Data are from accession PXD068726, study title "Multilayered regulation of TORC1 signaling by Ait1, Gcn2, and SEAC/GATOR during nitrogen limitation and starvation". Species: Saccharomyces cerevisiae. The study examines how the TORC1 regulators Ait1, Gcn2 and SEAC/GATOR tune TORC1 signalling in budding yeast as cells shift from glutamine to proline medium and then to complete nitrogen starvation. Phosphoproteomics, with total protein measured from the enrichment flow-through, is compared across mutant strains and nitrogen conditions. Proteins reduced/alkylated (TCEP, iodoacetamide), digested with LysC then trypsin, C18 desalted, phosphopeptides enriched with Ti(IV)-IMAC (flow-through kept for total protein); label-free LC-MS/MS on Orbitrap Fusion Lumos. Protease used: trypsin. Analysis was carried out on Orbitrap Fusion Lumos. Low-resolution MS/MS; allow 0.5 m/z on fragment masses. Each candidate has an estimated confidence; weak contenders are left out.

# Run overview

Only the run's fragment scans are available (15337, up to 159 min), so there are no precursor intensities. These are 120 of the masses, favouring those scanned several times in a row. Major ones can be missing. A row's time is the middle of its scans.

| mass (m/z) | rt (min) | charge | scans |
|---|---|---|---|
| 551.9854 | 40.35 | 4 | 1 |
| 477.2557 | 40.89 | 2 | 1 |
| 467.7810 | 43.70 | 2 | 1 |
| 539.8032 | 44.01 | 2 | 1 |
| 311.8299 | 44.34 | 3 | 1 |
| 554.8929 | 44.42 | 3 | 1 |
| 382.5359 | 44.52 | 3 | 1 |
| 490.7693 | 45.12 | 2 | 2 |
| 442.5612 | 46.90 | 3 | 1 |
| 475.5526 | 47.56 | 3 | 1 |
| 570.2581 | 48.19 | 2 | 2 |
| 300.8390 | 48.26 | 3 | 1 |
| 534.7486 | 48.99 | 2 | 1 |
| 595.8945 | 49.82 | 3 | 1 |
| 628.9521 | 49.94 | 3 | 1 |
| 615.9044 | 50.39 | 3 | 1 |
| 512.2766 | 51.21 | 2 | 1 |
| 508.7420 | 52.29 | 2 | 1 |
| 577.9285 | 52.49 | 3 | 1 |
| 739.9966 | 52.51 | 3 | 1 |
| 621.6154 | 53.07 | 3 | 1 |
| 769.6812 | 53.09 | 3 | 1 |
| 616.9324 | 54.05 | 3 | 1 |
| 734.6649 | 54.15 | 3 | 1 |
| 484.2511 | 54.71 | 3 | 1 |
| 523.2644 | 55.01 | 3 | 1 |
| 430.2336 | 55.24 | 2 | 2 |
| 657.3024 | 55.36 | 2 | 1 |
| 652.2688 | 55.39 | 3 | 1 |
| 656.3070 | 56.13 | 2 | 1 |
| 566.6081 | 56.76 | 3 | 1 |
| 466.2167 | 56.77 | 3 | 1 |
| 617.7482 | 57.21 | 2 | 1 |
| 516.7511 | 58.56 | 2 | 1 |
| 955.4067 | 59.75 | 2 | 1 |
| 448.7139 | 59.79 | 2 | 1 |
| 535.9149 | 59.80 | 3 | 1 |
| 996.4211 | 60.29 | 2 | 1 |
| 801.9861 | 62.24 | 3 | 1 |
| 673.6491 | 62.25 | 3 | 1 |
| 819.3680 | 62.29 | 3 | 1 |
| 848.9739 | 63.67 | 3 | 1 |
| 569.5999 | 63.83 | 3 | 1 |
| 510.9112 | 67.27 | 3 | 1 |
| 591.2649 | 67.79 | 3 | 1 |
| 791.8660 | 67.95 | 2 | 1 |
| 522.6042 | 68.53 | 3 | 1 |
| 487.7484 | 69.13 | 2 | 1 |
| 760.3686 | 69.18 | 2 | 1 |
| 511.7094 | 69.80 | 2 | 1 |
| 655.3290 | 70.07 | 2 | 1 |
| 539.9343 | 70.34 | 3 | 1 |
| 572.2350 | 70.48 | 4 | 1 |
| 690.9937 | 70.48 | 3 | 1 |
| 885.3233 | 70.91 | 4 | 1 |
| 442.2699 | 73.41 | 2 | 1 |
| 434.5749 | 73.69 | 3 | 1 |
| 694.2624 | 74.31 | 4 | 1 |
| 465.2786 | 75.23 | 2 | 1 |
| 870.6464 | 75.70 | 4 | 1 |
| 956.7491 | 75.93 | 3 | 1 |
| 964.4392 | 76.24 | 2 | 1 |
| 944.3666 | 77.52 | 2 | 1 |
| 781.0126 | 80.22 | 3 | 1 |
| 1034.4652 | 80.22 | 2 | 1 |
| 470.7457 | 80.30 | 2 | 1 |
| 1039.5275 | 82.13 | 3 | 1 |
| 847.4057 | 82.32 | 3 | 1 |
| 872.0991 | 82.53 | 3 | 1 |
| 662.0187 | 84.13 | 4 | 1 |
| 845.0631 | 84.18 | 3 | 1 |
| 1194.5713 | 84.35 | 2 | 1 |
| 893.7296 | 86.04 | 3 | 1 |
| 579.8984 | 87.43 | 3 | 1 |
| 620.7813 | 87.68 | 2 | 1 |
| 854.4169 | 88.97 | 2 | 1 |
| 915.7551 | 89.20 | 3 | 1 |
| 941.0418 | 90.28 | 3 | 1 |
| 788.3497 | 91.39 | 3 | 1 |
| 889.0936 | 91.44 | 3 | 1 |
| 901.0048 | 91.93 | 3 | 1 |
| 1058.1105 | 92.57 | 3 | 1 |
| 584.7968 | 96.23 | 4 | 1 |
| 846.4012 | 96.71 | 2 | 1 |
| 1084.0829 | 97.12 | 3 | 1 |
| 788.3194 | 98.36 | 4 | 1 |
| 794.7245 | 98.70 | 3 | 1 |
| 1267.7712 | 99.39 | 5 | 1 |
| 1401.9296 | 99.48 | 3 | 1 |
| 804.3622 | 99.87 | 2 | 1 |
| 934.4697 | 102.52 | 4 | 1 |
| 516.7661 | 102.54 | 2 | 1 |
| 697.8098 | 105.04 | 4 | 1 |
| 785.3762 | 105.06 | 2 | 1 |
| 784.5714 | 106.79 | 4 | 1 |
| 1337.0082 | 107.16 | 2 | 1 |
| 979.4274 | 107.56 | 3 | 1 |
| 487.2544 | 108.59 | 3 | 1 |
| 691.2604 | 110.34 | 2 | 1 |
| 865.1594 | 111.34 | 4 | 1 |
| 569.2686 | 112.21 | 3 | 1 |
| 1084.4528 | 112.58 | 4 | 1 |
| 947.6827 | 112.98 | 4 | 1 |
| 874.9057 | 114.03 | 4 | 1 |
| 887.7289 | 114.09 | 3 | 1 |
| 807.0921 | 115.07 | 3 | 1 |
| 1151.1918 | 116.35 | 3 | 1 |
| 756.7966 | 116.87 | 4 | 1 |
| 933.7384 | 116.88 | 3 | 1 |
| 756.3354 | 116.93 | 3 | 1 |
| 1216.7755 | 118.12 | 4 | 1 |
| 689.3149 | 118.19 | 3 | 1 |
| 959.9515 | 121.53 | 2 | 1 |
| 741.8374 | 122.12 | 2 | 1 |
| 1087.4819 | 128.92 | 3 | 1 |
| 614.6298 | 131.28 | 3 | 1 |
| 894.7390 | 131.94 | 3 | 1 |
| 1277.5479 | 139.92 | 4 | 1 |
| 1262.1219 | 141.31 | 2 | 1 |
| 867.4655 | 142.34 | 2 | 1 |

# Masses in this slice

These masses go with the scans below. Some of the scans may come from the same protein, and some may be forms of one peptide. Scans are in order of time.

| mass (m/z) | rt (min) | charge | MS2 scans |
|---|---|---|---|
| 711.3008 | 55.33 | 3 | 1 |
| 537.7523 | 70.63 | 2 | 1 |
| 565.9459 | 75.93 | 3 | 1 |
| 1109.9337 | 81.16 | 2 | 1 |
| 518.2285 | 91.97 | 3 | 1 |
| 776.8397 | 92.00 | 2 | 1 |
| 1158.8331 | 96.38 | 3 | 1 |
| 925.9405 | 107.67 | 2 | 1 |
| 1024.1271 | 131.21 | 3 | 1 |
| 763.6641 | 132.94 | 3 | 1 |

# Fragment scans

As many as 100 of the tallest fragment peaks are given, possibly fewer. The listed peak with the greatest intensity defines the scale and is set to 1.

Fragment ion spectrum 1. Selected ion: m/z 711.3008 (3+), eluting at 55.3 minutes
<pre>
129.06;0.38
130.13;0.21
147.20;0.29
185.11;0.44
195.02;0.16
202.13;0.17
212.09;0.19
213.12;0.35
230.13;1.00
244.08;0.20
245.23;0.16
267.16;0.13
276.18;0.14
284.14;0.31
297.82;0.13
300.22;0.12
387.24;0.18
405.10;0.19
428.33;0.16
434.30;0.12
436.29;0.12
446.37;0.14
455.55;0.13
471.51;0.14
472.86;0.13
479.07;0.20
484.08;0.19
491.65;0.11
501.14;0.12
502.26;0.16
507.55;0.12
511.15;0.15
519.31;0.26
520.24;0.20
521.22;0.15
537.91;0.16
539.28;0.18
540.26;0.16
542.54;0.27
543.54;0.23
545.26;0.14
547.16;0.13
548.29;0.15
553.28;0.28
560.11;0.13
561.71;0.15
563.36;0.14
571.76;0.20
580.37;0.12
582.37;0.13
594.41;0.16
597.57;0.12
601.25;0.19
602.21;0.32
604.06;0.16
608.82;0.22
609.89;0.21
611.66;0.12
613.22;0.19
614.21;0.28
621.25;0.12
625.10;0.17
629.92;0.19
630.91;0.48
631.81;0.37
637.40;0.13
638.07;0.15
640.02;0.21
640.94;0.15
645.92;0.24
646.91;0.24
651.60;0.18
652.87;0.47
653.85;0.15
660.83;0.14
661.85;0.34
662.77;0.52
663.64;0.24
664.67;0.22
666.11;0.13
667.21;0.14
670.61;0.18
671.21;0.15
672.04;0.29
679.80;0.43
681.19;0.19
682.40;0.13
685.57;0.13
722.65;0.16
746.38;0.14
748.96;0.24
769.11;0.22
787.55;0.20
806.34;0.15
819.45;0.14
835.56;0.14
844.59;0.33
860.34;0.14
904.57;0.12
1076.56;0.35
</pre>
Likeliest peptide: DNVDETSS(ph)KSENNINEEK (0.45); alternatively DNVDETS(ph)SKSENNINEEK (0.30); alternatively DNVDET(ph)SSKSENNINEEK (0.15); alternatively DNVDETSSKS(ph)ENNINEEK (0.05)
Too few site-determining ions to place the modification firmly.
Protein: Uncharacterized protein YFR016C (YFR016C, P43597)
Identified fragments (first sequence): 129.06 is y1-H2O, 147.20 is y1, 202.13 is a2, 212.09 is b2-H2O, 213.12 is b2-NH3, 230.13 is b2, 276.18 is y2, 405.10 is y3, 519.31 is y4, 602.21 is y15 3+, 746.38 is y6, 860.34 is y7, 1076.56 is y9

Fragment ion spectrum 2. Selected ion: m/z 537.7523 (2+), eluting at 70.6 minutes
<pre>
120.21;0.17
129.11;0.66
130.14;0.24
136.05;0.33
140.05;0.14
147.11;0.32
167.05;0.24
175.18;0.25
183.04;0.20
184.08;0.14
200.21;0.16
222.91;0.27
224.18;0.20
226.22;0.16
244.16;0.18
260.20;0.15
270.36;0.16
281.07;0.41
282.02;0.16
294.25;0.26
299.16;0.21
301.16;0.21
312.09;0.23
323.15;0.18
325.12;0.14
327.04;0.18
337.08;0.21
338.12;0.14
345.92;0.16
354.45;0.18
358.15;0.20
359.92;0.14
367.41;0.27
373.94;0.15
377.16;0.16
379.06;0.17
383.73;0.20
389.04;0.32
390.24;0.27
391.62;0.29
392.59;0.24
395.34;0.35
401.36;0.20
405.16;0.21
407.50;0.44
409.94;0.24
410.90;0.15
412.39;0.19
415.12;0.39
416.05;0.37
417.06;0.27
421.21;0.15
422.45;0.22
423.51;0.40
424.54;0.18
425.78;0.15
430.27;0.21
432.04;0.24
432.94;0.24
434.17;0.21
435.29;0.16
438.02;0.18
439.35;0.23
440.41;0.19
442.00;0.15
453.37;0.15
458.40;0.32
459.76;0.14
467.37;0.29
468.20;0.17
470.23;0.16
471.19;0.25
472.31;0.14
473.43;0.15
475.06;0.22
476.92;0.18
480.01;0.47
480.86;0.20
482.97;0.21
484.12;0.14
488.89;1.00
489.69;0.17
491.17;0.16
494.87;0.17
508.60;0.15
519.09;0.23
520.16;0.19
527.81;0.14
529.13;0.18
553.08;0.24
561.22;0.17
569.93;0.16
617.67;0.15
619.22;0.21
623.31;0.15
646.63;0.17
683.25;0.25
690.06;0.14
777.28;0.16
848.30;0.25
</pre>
Likeliest peptide: KAS(ph)ADDIFK (0.85); alternatively another sequence or form (0.15)
Protein: Uncharacterized protein YFR016C (YFR016C, P43597)
Identified fragments: 120.21 is immonium F, 129.11 is y1-H2O, 147.11 is y1, 200.21 is b2, 294.25 is y2, 367.41 is b3, 407.50 is y3, 488.89 is precursor-H3PO4 2+, 529.13 is precursor-H2O 2+

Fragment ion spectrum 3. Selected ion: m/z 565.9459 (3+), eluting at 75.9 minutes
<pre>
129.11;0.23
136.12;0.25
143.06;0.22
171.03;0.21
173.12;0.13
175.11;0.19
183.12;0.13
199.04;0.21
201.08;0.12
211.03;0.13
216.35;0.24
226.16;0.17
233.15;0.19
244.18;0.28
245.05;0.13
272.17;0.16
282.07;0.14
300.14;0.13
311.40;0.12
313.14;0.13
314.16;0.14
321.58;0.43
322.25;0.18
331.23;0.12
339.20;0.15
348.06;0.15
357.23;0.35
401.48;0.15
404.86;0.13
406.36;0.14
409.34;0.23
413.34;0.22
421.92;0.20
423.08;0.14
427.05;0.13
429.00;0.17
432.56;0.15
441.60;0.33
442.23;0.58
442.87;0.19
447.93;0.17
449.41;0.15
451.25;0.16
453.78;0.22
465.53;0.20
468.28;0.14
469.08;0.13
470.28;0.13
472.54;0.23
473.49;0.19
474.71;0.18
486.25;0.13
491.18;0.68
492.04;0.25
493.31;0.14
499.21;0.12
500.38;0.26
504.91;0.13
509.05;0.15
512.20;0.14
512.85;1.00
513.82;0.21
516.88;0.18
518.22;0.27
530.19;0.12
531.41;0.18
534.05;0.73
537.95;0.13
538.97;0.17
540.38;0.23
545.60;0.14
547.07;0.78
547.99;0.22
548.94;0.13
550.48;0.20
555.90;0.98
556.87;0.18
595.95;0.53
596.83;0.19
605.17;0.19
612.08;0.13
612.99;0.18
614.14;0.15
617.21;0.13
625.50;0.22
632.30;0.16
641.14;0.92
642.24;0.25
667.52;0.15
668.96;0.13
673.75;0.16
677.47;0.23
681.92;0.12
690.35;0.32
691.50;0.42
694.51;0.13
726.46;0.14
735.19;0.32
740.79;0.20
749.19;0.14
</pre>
Likeliest peptide: ESTGIEVGNS(ph)PITRR (0.98)
Protein: Uncharacterized protein YFR016C (YFR016C, P43597)
Identified fragments: 175.11 is y1, 331.23 is y2, 357.23 is b4-H2O, 491.18 is y8 2+, 540.38 is y9 2+, 555.90 is y10-H3PO4 2+, 617.21 is b6, 641.14 is y12-H3PO4 2+, 691.50 is y13-H3PO4 2+, 735.19 is y14-H3PO4 2+

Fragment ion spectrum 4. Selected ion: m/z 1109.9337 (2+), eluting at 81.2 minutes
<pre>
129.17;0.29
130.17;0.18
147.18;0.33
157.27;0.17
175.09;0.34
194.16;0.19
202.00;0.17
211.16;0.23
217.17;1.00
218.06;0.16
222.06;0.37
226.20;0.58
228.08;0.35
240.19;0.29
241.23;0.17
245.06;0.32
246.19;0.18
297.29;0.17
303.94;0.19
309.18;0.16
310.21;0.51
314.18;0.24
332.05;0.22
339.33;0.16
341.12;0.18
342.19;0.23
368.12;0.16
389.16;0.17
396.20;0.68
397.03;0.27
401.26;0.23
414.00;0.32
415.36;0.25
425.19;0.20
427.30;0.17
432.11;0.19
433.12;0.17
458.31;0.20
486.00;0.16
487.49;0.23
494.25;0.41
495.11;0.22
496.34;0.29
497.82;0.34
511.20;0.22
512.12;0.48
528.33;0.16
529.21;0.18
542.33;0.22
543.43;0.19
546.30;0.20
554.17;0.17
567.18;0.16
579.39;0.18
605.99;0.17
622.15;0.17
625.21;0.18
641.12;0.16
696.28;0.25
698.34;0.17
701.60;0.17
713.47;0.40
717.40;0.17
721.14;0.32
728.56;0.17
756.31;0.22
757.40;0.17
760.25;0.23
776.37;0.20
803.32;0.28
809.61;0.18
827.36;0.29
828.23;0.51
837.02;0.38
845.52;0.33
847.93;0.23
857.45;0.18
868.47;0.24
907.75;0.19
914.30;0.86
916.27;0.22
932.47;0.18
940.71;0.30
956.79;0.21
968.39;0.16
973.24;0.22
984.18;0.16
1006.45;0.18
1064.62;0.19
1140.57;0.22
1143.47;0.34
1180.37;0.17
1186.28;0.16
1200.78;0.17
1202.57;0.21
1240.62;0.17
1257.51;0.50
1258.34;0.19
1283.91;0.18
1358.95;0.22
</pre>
Likeliest peptide: SSSST(ph)PFSTGGNDSNNSSDYK (0.70); alternatively SSSS(ph)TPFSTGGNDSNNSSDYK (0.10); alternatively SSS(ph)STPFSTGGNDSNNSSDYK (0.10)
Too few site-determining ions to place the modification firmly.
Protein: Ubiquitin carboxyl-terminal hydrolase 7 (UBP7, P40453)
Identified fragments (first sequence): 147.18 is y1 or a2, 175.09 is b2, 310.21 is y2, 425.19 is y3, 432.11 is b5-H3PO4, 494.25 is y4-H2O, 512.12 is b5-H2O or y4, 529.21 is b6-H3PO4, 696.28 is y6-NH3, 713.47 is y6, 756.31 is b7-H2O, 827.36 is y7, 845.52 is y16 2+, 914.30 is y8, 1143.47 is y10, 1257.51 is y12, 1258.34 is y12 13C

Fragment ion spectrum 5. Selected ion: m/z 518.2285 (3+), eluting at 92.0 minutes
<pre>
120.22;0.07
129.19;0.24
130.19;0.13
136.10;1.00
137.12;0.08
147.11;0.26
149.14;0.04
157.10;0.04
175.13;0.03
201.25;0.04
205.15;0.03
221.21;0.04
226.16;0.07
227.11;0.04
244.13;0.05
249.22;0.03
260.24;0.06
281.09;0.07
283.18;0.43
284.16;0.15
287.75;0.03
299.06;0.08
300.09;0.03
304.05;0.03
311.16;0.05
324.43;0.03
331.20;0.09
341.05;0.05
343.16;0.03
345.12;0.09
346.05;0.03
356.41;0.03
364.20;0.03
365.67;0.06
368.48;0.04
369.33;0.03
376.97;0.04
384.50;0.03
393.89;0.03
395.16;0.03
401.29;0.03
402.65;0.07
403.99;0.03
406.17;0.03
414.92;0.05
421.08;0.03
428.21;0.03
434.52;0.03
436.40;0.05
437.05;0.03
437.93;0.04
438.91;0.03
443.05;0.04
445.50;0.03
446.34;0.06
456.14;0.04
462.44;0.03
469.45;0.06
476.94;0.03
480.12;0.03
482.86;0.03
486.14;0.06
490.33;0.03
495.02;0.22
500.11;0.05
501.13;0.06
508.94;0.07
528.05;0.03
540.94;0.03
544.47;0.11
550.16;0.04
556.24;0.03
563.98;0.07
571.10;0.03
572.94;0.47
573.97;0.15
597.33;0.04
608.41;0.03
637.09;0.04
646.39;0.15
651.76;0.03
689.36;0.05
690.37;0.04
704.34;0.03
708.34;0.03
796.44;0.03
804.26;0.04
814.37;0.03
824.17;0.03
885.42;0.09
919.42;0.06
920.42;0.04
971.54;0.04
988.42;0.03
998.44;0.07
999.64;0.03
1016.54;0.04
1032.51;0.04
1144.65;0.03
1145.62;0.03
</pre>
Likeliest peptide: YFGVS(ph)DDDKDAIK (0.99)
Protein: Protein AIR2 (AIR2, Q12476)
Identified fragments: 129.19 is y1-H2O, 136.10 is immonium Y, 147.11 is y1, 260.24 is y2, 283.18 is a2, 311.16 is b2, 331.20 is y3, 345.12 is y6 2+, 446.34 is y4, 495.02 is y9-H3PO4 2+, 572.94 is y11-H3PO4 2+, 646.39 is y12-H3PO4 2+, 689.36 is y6, 919.42 is y8, 920.42 is y8 13C, 988.42 is y9-H3PO4

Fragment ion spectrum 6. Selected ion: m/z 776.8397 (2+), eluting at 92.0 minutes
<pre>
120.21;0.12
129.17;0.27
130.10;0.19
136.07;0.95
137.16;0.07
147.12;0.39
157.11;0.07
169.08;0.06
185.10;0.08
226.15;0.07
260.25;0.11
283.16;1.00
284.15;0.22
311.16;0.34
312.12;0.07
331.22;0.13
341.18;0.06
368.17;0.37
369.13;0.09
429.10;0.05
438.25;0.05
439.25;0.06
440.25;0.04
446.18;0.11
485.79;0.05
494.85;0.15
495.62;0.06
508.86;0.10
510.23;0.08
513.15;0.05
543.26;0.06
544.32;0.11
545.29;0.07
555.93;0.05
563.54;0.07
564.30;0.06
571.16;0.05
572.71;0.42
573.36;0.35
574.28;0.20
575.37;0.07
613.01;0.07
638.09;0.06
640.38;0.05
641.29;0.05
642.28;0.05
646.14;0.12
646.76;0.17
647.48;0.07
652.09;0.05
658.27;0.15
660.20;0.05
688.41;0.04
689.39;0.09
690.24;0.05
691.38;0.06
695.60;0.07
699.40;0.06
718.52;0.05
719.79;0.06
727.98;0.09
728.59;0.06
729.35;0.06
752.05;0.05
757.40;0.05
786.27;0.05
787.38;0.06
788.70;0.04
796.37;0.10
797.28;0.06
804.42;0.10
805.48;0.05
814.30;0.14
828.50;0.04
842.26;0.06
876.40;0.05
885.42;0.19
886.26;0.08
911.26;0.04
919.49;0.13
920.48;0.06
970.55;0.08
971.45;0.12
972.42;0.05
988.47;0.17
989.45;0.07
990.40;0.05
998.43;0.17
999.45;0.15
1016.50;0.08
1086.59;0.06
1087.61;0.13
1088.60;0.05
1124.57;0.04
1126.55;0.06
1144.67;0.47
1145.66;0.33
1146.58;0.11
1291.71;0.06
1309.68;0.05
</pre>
Same neutral mass as scan 5, in a different charge state and at about the same time. Shared peaks include that scan's b2, y1, y2, y3, y4, y6 and y8.
Likeliest peptide: YFGVS(ph)DDDKDAIK (0.99)
Protein: Protein AIR2 (AIR2, Q12476)
Identified fragments: 120.21 is immonium F, 129.17 is y1-H2O, 147.12 is y1, 260.25 is y2, 283.16 is a2, 311.16 is b2, 331.22 is y3, 368.17 is b3, 369.13 is b3 13C, 439.25 is a4, 446.18 is y4, 494.85 is y9-H3PO4 2+, 572.71 is y11-H3PO4 2+, 689.39 is y6, 690.24 is y6 13C, 727.98 is precursor-H3PO4 2+, 787.38 is y7-NH3, 804.42 is y7, 805.48 is y7 13C, 919.49 is y8, 920.48 is y8 13C, 988.47 is y9-H3PO4, 989.45 is y9-H3PO4 13C, 1086.59 is y9, 1087.61 is y10-H3PO4, 1088.60 is y10-H3PO4 13C, 1124.57 is b10-H3PO4, 1144.67 is y11-H3PO4, 1145.66 is y11-H3PO4 13C, 1291.71 is y12-H3PO4

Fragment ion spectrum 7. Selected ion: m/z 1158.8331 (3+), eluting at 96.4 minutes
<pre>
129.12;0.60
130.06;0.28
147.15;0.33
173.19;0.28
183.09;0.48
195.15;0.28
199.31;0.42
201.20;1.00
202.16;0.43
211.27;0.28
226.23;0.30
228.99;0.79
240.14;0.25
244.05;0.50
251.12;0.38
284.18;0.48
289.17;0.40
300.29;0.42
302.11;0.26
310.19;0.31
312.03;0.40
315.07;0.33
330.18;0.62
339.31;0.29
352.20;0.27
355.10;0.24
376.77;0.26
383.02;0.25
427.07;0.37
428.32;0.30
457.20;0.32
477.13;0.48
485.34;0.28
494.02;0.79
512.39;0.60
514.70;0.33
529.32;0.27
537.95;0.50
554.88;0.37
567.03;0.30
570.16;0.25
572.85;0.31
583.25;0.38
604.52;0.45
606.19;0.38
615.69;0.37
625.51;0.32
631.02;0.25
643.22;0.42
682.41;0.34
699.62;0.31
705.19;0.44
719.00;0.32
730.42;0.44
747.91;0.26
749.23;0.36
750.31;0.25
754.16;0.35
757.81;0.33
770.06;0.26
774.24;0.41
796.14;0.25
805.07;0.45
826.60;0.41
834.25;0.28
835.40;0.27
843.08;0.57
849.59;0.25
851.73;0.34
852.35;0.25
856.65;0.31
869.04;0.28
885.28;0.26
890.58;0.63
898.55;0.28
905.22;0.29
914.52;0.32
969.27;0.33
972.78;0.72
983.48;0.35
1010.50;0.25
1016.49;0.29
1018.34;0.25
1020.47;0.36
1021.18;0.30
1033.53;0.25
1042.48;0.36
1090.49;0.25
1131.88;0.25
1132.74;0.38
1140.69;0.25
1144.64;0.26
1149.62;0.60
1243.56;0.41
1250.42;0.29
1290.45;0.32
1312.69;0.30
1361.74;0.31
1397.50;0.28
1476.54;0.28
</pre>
Likeliest peptide: EAEVT(ph)AELNKENEDVEVDTEEDAEVENSEK isolated at M+1 (0.65); alternatively EAEVTAELNKENEDVEVDT(ph)EEDAEVENSEK isolated at M+1 (0.30)
Too few site-determining ions to place the modification firmly.
Protein: Uncharacterized protein YFR016C (YFR016C, P43597)
Identified fragments (first sequence): 129.12 is y1-H2O, 147.15 is y1, 173.19 is a2, 201.20 is b2, 302.11 is a3, 330.18 is b3, 477.13 is y4, 583.25 is b6-H3PO4 or b10 2+, 606.19 is y5, 705.19 is y6 or b12 2+, 747.91 is y13 2+, 834.25 is y7, 905.22 is y8 or b8-H2O, 969.27 is y17 2+, 1020.47 is y9, 1033.53 is y18 2+, 1090.49 is y19 2+, 1149.62 is y10, 1397.50 is y24 2+, 1476.54 is y13-H2O

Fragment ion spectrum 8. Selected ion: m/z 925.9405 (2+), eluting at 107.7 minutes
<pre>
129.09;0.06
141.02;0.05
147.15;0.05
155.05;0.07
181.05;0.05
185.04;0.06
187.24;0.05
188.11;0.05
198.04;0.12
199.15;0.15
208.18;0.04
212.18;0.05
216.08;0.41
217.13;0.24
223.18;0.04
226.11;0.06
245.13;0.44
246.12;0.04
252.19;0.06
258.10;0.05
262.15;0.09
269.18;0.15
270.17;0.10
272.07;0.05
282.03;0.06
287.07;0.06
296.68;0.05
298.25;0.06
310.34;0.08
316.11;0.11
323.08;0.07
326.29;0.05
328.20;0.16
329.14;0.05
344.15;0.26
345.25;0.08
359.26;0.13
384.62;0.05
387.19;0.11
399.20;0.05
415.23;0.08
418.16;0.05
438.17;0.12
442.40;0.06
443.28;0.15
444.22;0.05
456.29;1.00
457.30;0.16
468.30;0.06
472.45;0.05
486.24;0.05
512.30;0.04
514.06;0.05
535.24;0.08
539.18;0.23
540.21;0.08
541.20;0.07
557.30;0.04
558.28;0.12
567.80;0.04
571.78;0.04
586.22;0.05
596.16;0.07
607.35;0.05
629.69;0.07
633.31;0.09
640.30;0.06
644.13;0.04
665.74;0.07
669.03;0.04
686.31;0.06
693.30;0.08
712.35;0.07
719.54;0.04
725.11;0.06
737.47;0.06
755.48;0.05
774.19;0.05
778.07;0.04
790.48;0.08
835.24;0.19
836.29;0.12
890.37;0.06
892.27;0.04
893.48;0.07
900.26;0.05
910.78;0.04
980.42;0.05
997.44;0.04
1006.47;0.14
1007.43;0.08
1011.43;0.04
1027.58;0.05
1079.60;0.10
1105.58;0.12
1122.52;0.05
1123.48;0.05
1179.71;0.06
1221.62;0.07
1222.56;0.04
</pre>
Likeliest peptide: NTAPFVVDTAPT(ph)TPPDK (0.65); alternatively NTAPFVVDTAPTT(ph)PPDK (0.25); alternatively NTAPFVVDT(ph)APTTPPDK (0.10)
Too few site-determining ions to place the modification firmly.
Protein: Protein AIR2 (AIR2, Q12476)
Identified fragments (first sequence): 129.09 is y1-H2O, 147.15 is y1, 198.04 is b2-H2O, 199.15 is b2-NH3, 216.08 is b2, 245.13 is y2-NH3, 262.15 is y2, 269.18 is b3-H2O, 287.07 is b3, 359.26 is y3, 438.17 is y4-H2O, 456.29 is y4, 457.30 is y4 13C, 557.30 is y5, 640.30 is y6-H3PO4, 712.35 is b7-NH3, 737.47 is y7-H3PO4, 835.24 is y7, 836.29 is y7 13C, 1007.43 is y9, 1122.52 is y10, 1123.48 is y11-H3PO4, 1221.62 is y11

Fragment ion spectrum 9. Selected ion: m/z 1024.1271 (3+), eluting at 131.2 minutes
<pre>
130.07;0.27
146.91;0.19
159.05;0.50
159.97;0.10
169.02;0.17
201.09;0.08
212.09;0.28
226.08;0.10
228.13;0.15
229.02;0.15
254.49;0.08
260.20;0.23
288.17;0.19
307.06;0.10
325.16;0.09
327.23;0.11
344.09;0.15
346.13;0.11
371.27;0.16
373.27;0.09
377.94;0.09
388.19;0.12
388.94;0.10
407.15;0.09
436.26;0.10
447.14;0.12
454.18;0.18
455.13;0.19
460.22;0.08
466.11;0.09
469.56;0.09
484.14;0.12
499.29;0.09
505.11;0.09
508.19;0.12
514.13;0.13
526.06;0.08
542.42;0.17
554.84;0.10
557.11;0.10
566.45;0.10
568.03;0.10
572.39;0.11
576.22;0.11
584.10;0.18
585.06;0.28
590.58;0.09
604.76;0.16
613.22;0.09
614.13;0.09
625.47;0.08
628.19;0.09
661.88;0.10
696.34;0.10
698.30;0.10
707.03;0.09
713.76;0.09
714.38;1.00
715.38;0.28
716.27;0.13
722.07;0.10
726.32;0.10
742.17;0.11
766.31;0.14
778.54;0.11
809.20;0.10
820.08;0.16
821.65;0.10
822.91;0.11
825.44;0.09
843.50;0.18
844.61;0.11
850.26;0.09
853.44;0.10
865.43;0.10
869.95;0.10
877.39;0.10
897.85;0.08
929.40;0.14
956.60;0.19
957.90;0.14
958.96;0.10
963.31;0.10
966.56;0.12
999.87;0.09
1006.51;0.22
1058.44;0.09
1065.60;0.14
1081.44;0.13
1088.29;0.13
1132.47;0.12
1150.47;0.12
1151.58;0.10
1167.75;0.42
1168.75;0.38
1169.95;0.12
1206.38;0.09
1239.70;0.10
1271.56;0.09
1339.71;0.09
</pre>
Likeliest peptide: GTFTEDDAEQSS(ph)PVWTAPNLEPNDQLK isolated at M+1 (0.70); alternatively GTFTEDDAEQS(ph)SPVWTAPNLEPNDQLK isolated at M+1 (0.20)
Too few site-determining ions to place the modification firmly.
Protein: Ubiquitin carboxyl-terminal hydrolase 7 (UBP7, P40453)
Identified fragments (first sequence): 260.20 is y2, 288.17 is b3-H2O, 371.27 is y3-NH3, 388.19 is y3, 407.15 is b4, 714.38 is y6, 715.38 is y6 13C, 766.31 is b7, 825.44 is y7-H2O, 843.50 is y7, 844.61 is y7 13C, 956.60 is y8, 1167.75 is y10, 1168.75 is y10 13C, 1339.71 is y12

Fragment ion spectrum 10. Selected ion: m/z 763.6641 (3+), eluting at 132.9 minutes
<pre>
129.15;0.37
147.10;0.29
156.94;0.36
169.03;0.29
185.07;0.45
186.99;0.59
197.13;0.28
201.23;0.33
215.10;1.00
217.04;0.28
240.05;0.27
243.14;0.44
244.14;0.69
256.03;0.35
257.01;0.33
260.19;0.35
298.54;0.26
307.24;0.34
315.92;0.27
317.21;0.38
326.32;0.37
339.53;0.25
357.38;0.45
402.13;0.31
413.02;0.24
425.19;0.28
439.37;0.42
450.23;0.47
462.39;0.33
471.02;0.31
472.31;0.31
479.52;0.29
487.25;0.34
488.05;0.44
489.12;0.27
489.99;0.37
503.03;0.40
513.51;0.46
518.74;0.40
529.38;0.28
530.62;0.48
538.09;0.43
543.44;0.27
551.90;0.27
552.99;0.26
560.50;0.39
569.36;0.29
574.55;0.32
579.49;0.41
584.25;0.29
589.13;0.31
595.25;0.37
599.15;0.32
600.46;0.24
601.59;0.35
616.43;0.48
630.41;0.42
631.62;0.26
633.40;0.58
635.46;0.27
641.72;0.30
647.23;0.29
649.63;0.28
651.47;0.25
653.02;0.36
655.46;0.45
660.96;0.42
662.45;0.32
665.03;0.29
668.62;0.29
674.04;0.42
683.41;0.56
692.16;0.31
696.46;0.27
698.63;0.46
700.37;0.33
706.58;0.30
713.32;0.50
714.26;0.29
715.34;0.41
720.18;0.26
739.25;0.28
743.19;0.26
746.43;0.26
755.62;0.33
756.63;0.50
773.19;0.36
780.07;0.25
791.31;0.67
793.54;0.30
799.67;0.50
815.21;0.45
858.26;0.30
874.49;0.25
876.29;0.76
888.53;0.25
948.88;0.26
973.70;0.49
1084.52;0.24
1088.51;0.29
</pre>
Likeliest peptide: DVTGDQEIDDINIS(ph)DEFQR (0.99)
Protein: Uncharacterized protein YFR016C (YFR016C, P43597)
Identified fragments: 197.13 is b2-H2O, 215.10 is b2, 450.23 is y3, 487.25 is b9 2+, 579.49 is y4, 601.59 is y9 2+ or b11 2+, 773.19 is y12 2+, 858.26 is b8, 1088.51 is y8 or b10

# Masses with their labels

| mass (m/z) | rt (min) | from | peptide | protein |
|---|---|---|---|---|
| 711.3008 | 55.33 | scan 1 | DNVDETSS(ph)KSENNINEEK (site uncertain) | YFR016C |
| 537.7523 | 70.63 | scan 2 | KAS(ph)ADDIFK | YFR016C |
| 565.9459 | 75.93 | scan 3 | ESTGIEVGNS(ph)PITRR | YFR016C |
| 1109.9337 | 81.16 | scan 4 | SSSST(ph)PFSTGGNDSNNSSDYK (site uncertain) | UBP7 |
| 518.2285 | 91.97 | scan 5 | YFGVS(ph)DDDKDAIK | AIR2 |
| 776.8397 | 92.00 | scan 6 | YFGVS(ph)DDDKDAIK | AIR2 |
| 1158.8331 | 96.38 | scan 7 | EAEVT(ph)AELNKENEDVEVDTEEDAEVENSEK isolated at M+1 (site uncertain) | YFR016C |
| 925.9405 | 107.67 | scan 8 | NTAPFVVDTAPT(ph)TPPDK (site uncertain) | AIR2 |
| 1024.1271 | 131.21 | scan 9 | GTFTEDDAEQSS(ph)PVWTAPNLEPNDQLK isolated at M+1 (site uncertain) | UBP7 |
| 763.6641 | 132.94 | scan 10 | DVTGDQEIDDINIS(ph)DEFQR | YFR016C |

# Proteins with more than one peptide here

- Scans 1, 2, 3, 7 and 10: 5 peptides of Uncharacterized protein YFR016C (YFR016C, P43597). These scans cover residues 171-185, 273-290, 843-872, 962-980 and 1070-1078 of its 1233 residues.
- Scans 4 and 9: 2 peptides of Ubiquitin carboxyl-terminal hydrolase 7 (UBP7, P40453). These scans cover residues 182-208 and 922-942 of its 1071 residues.
- Scans 5, 6 and 8: 2 peptides of Protein AIR2 (AIR2, Q12476). These scans cover residues 4-20 and 45-57 of its 344 residues.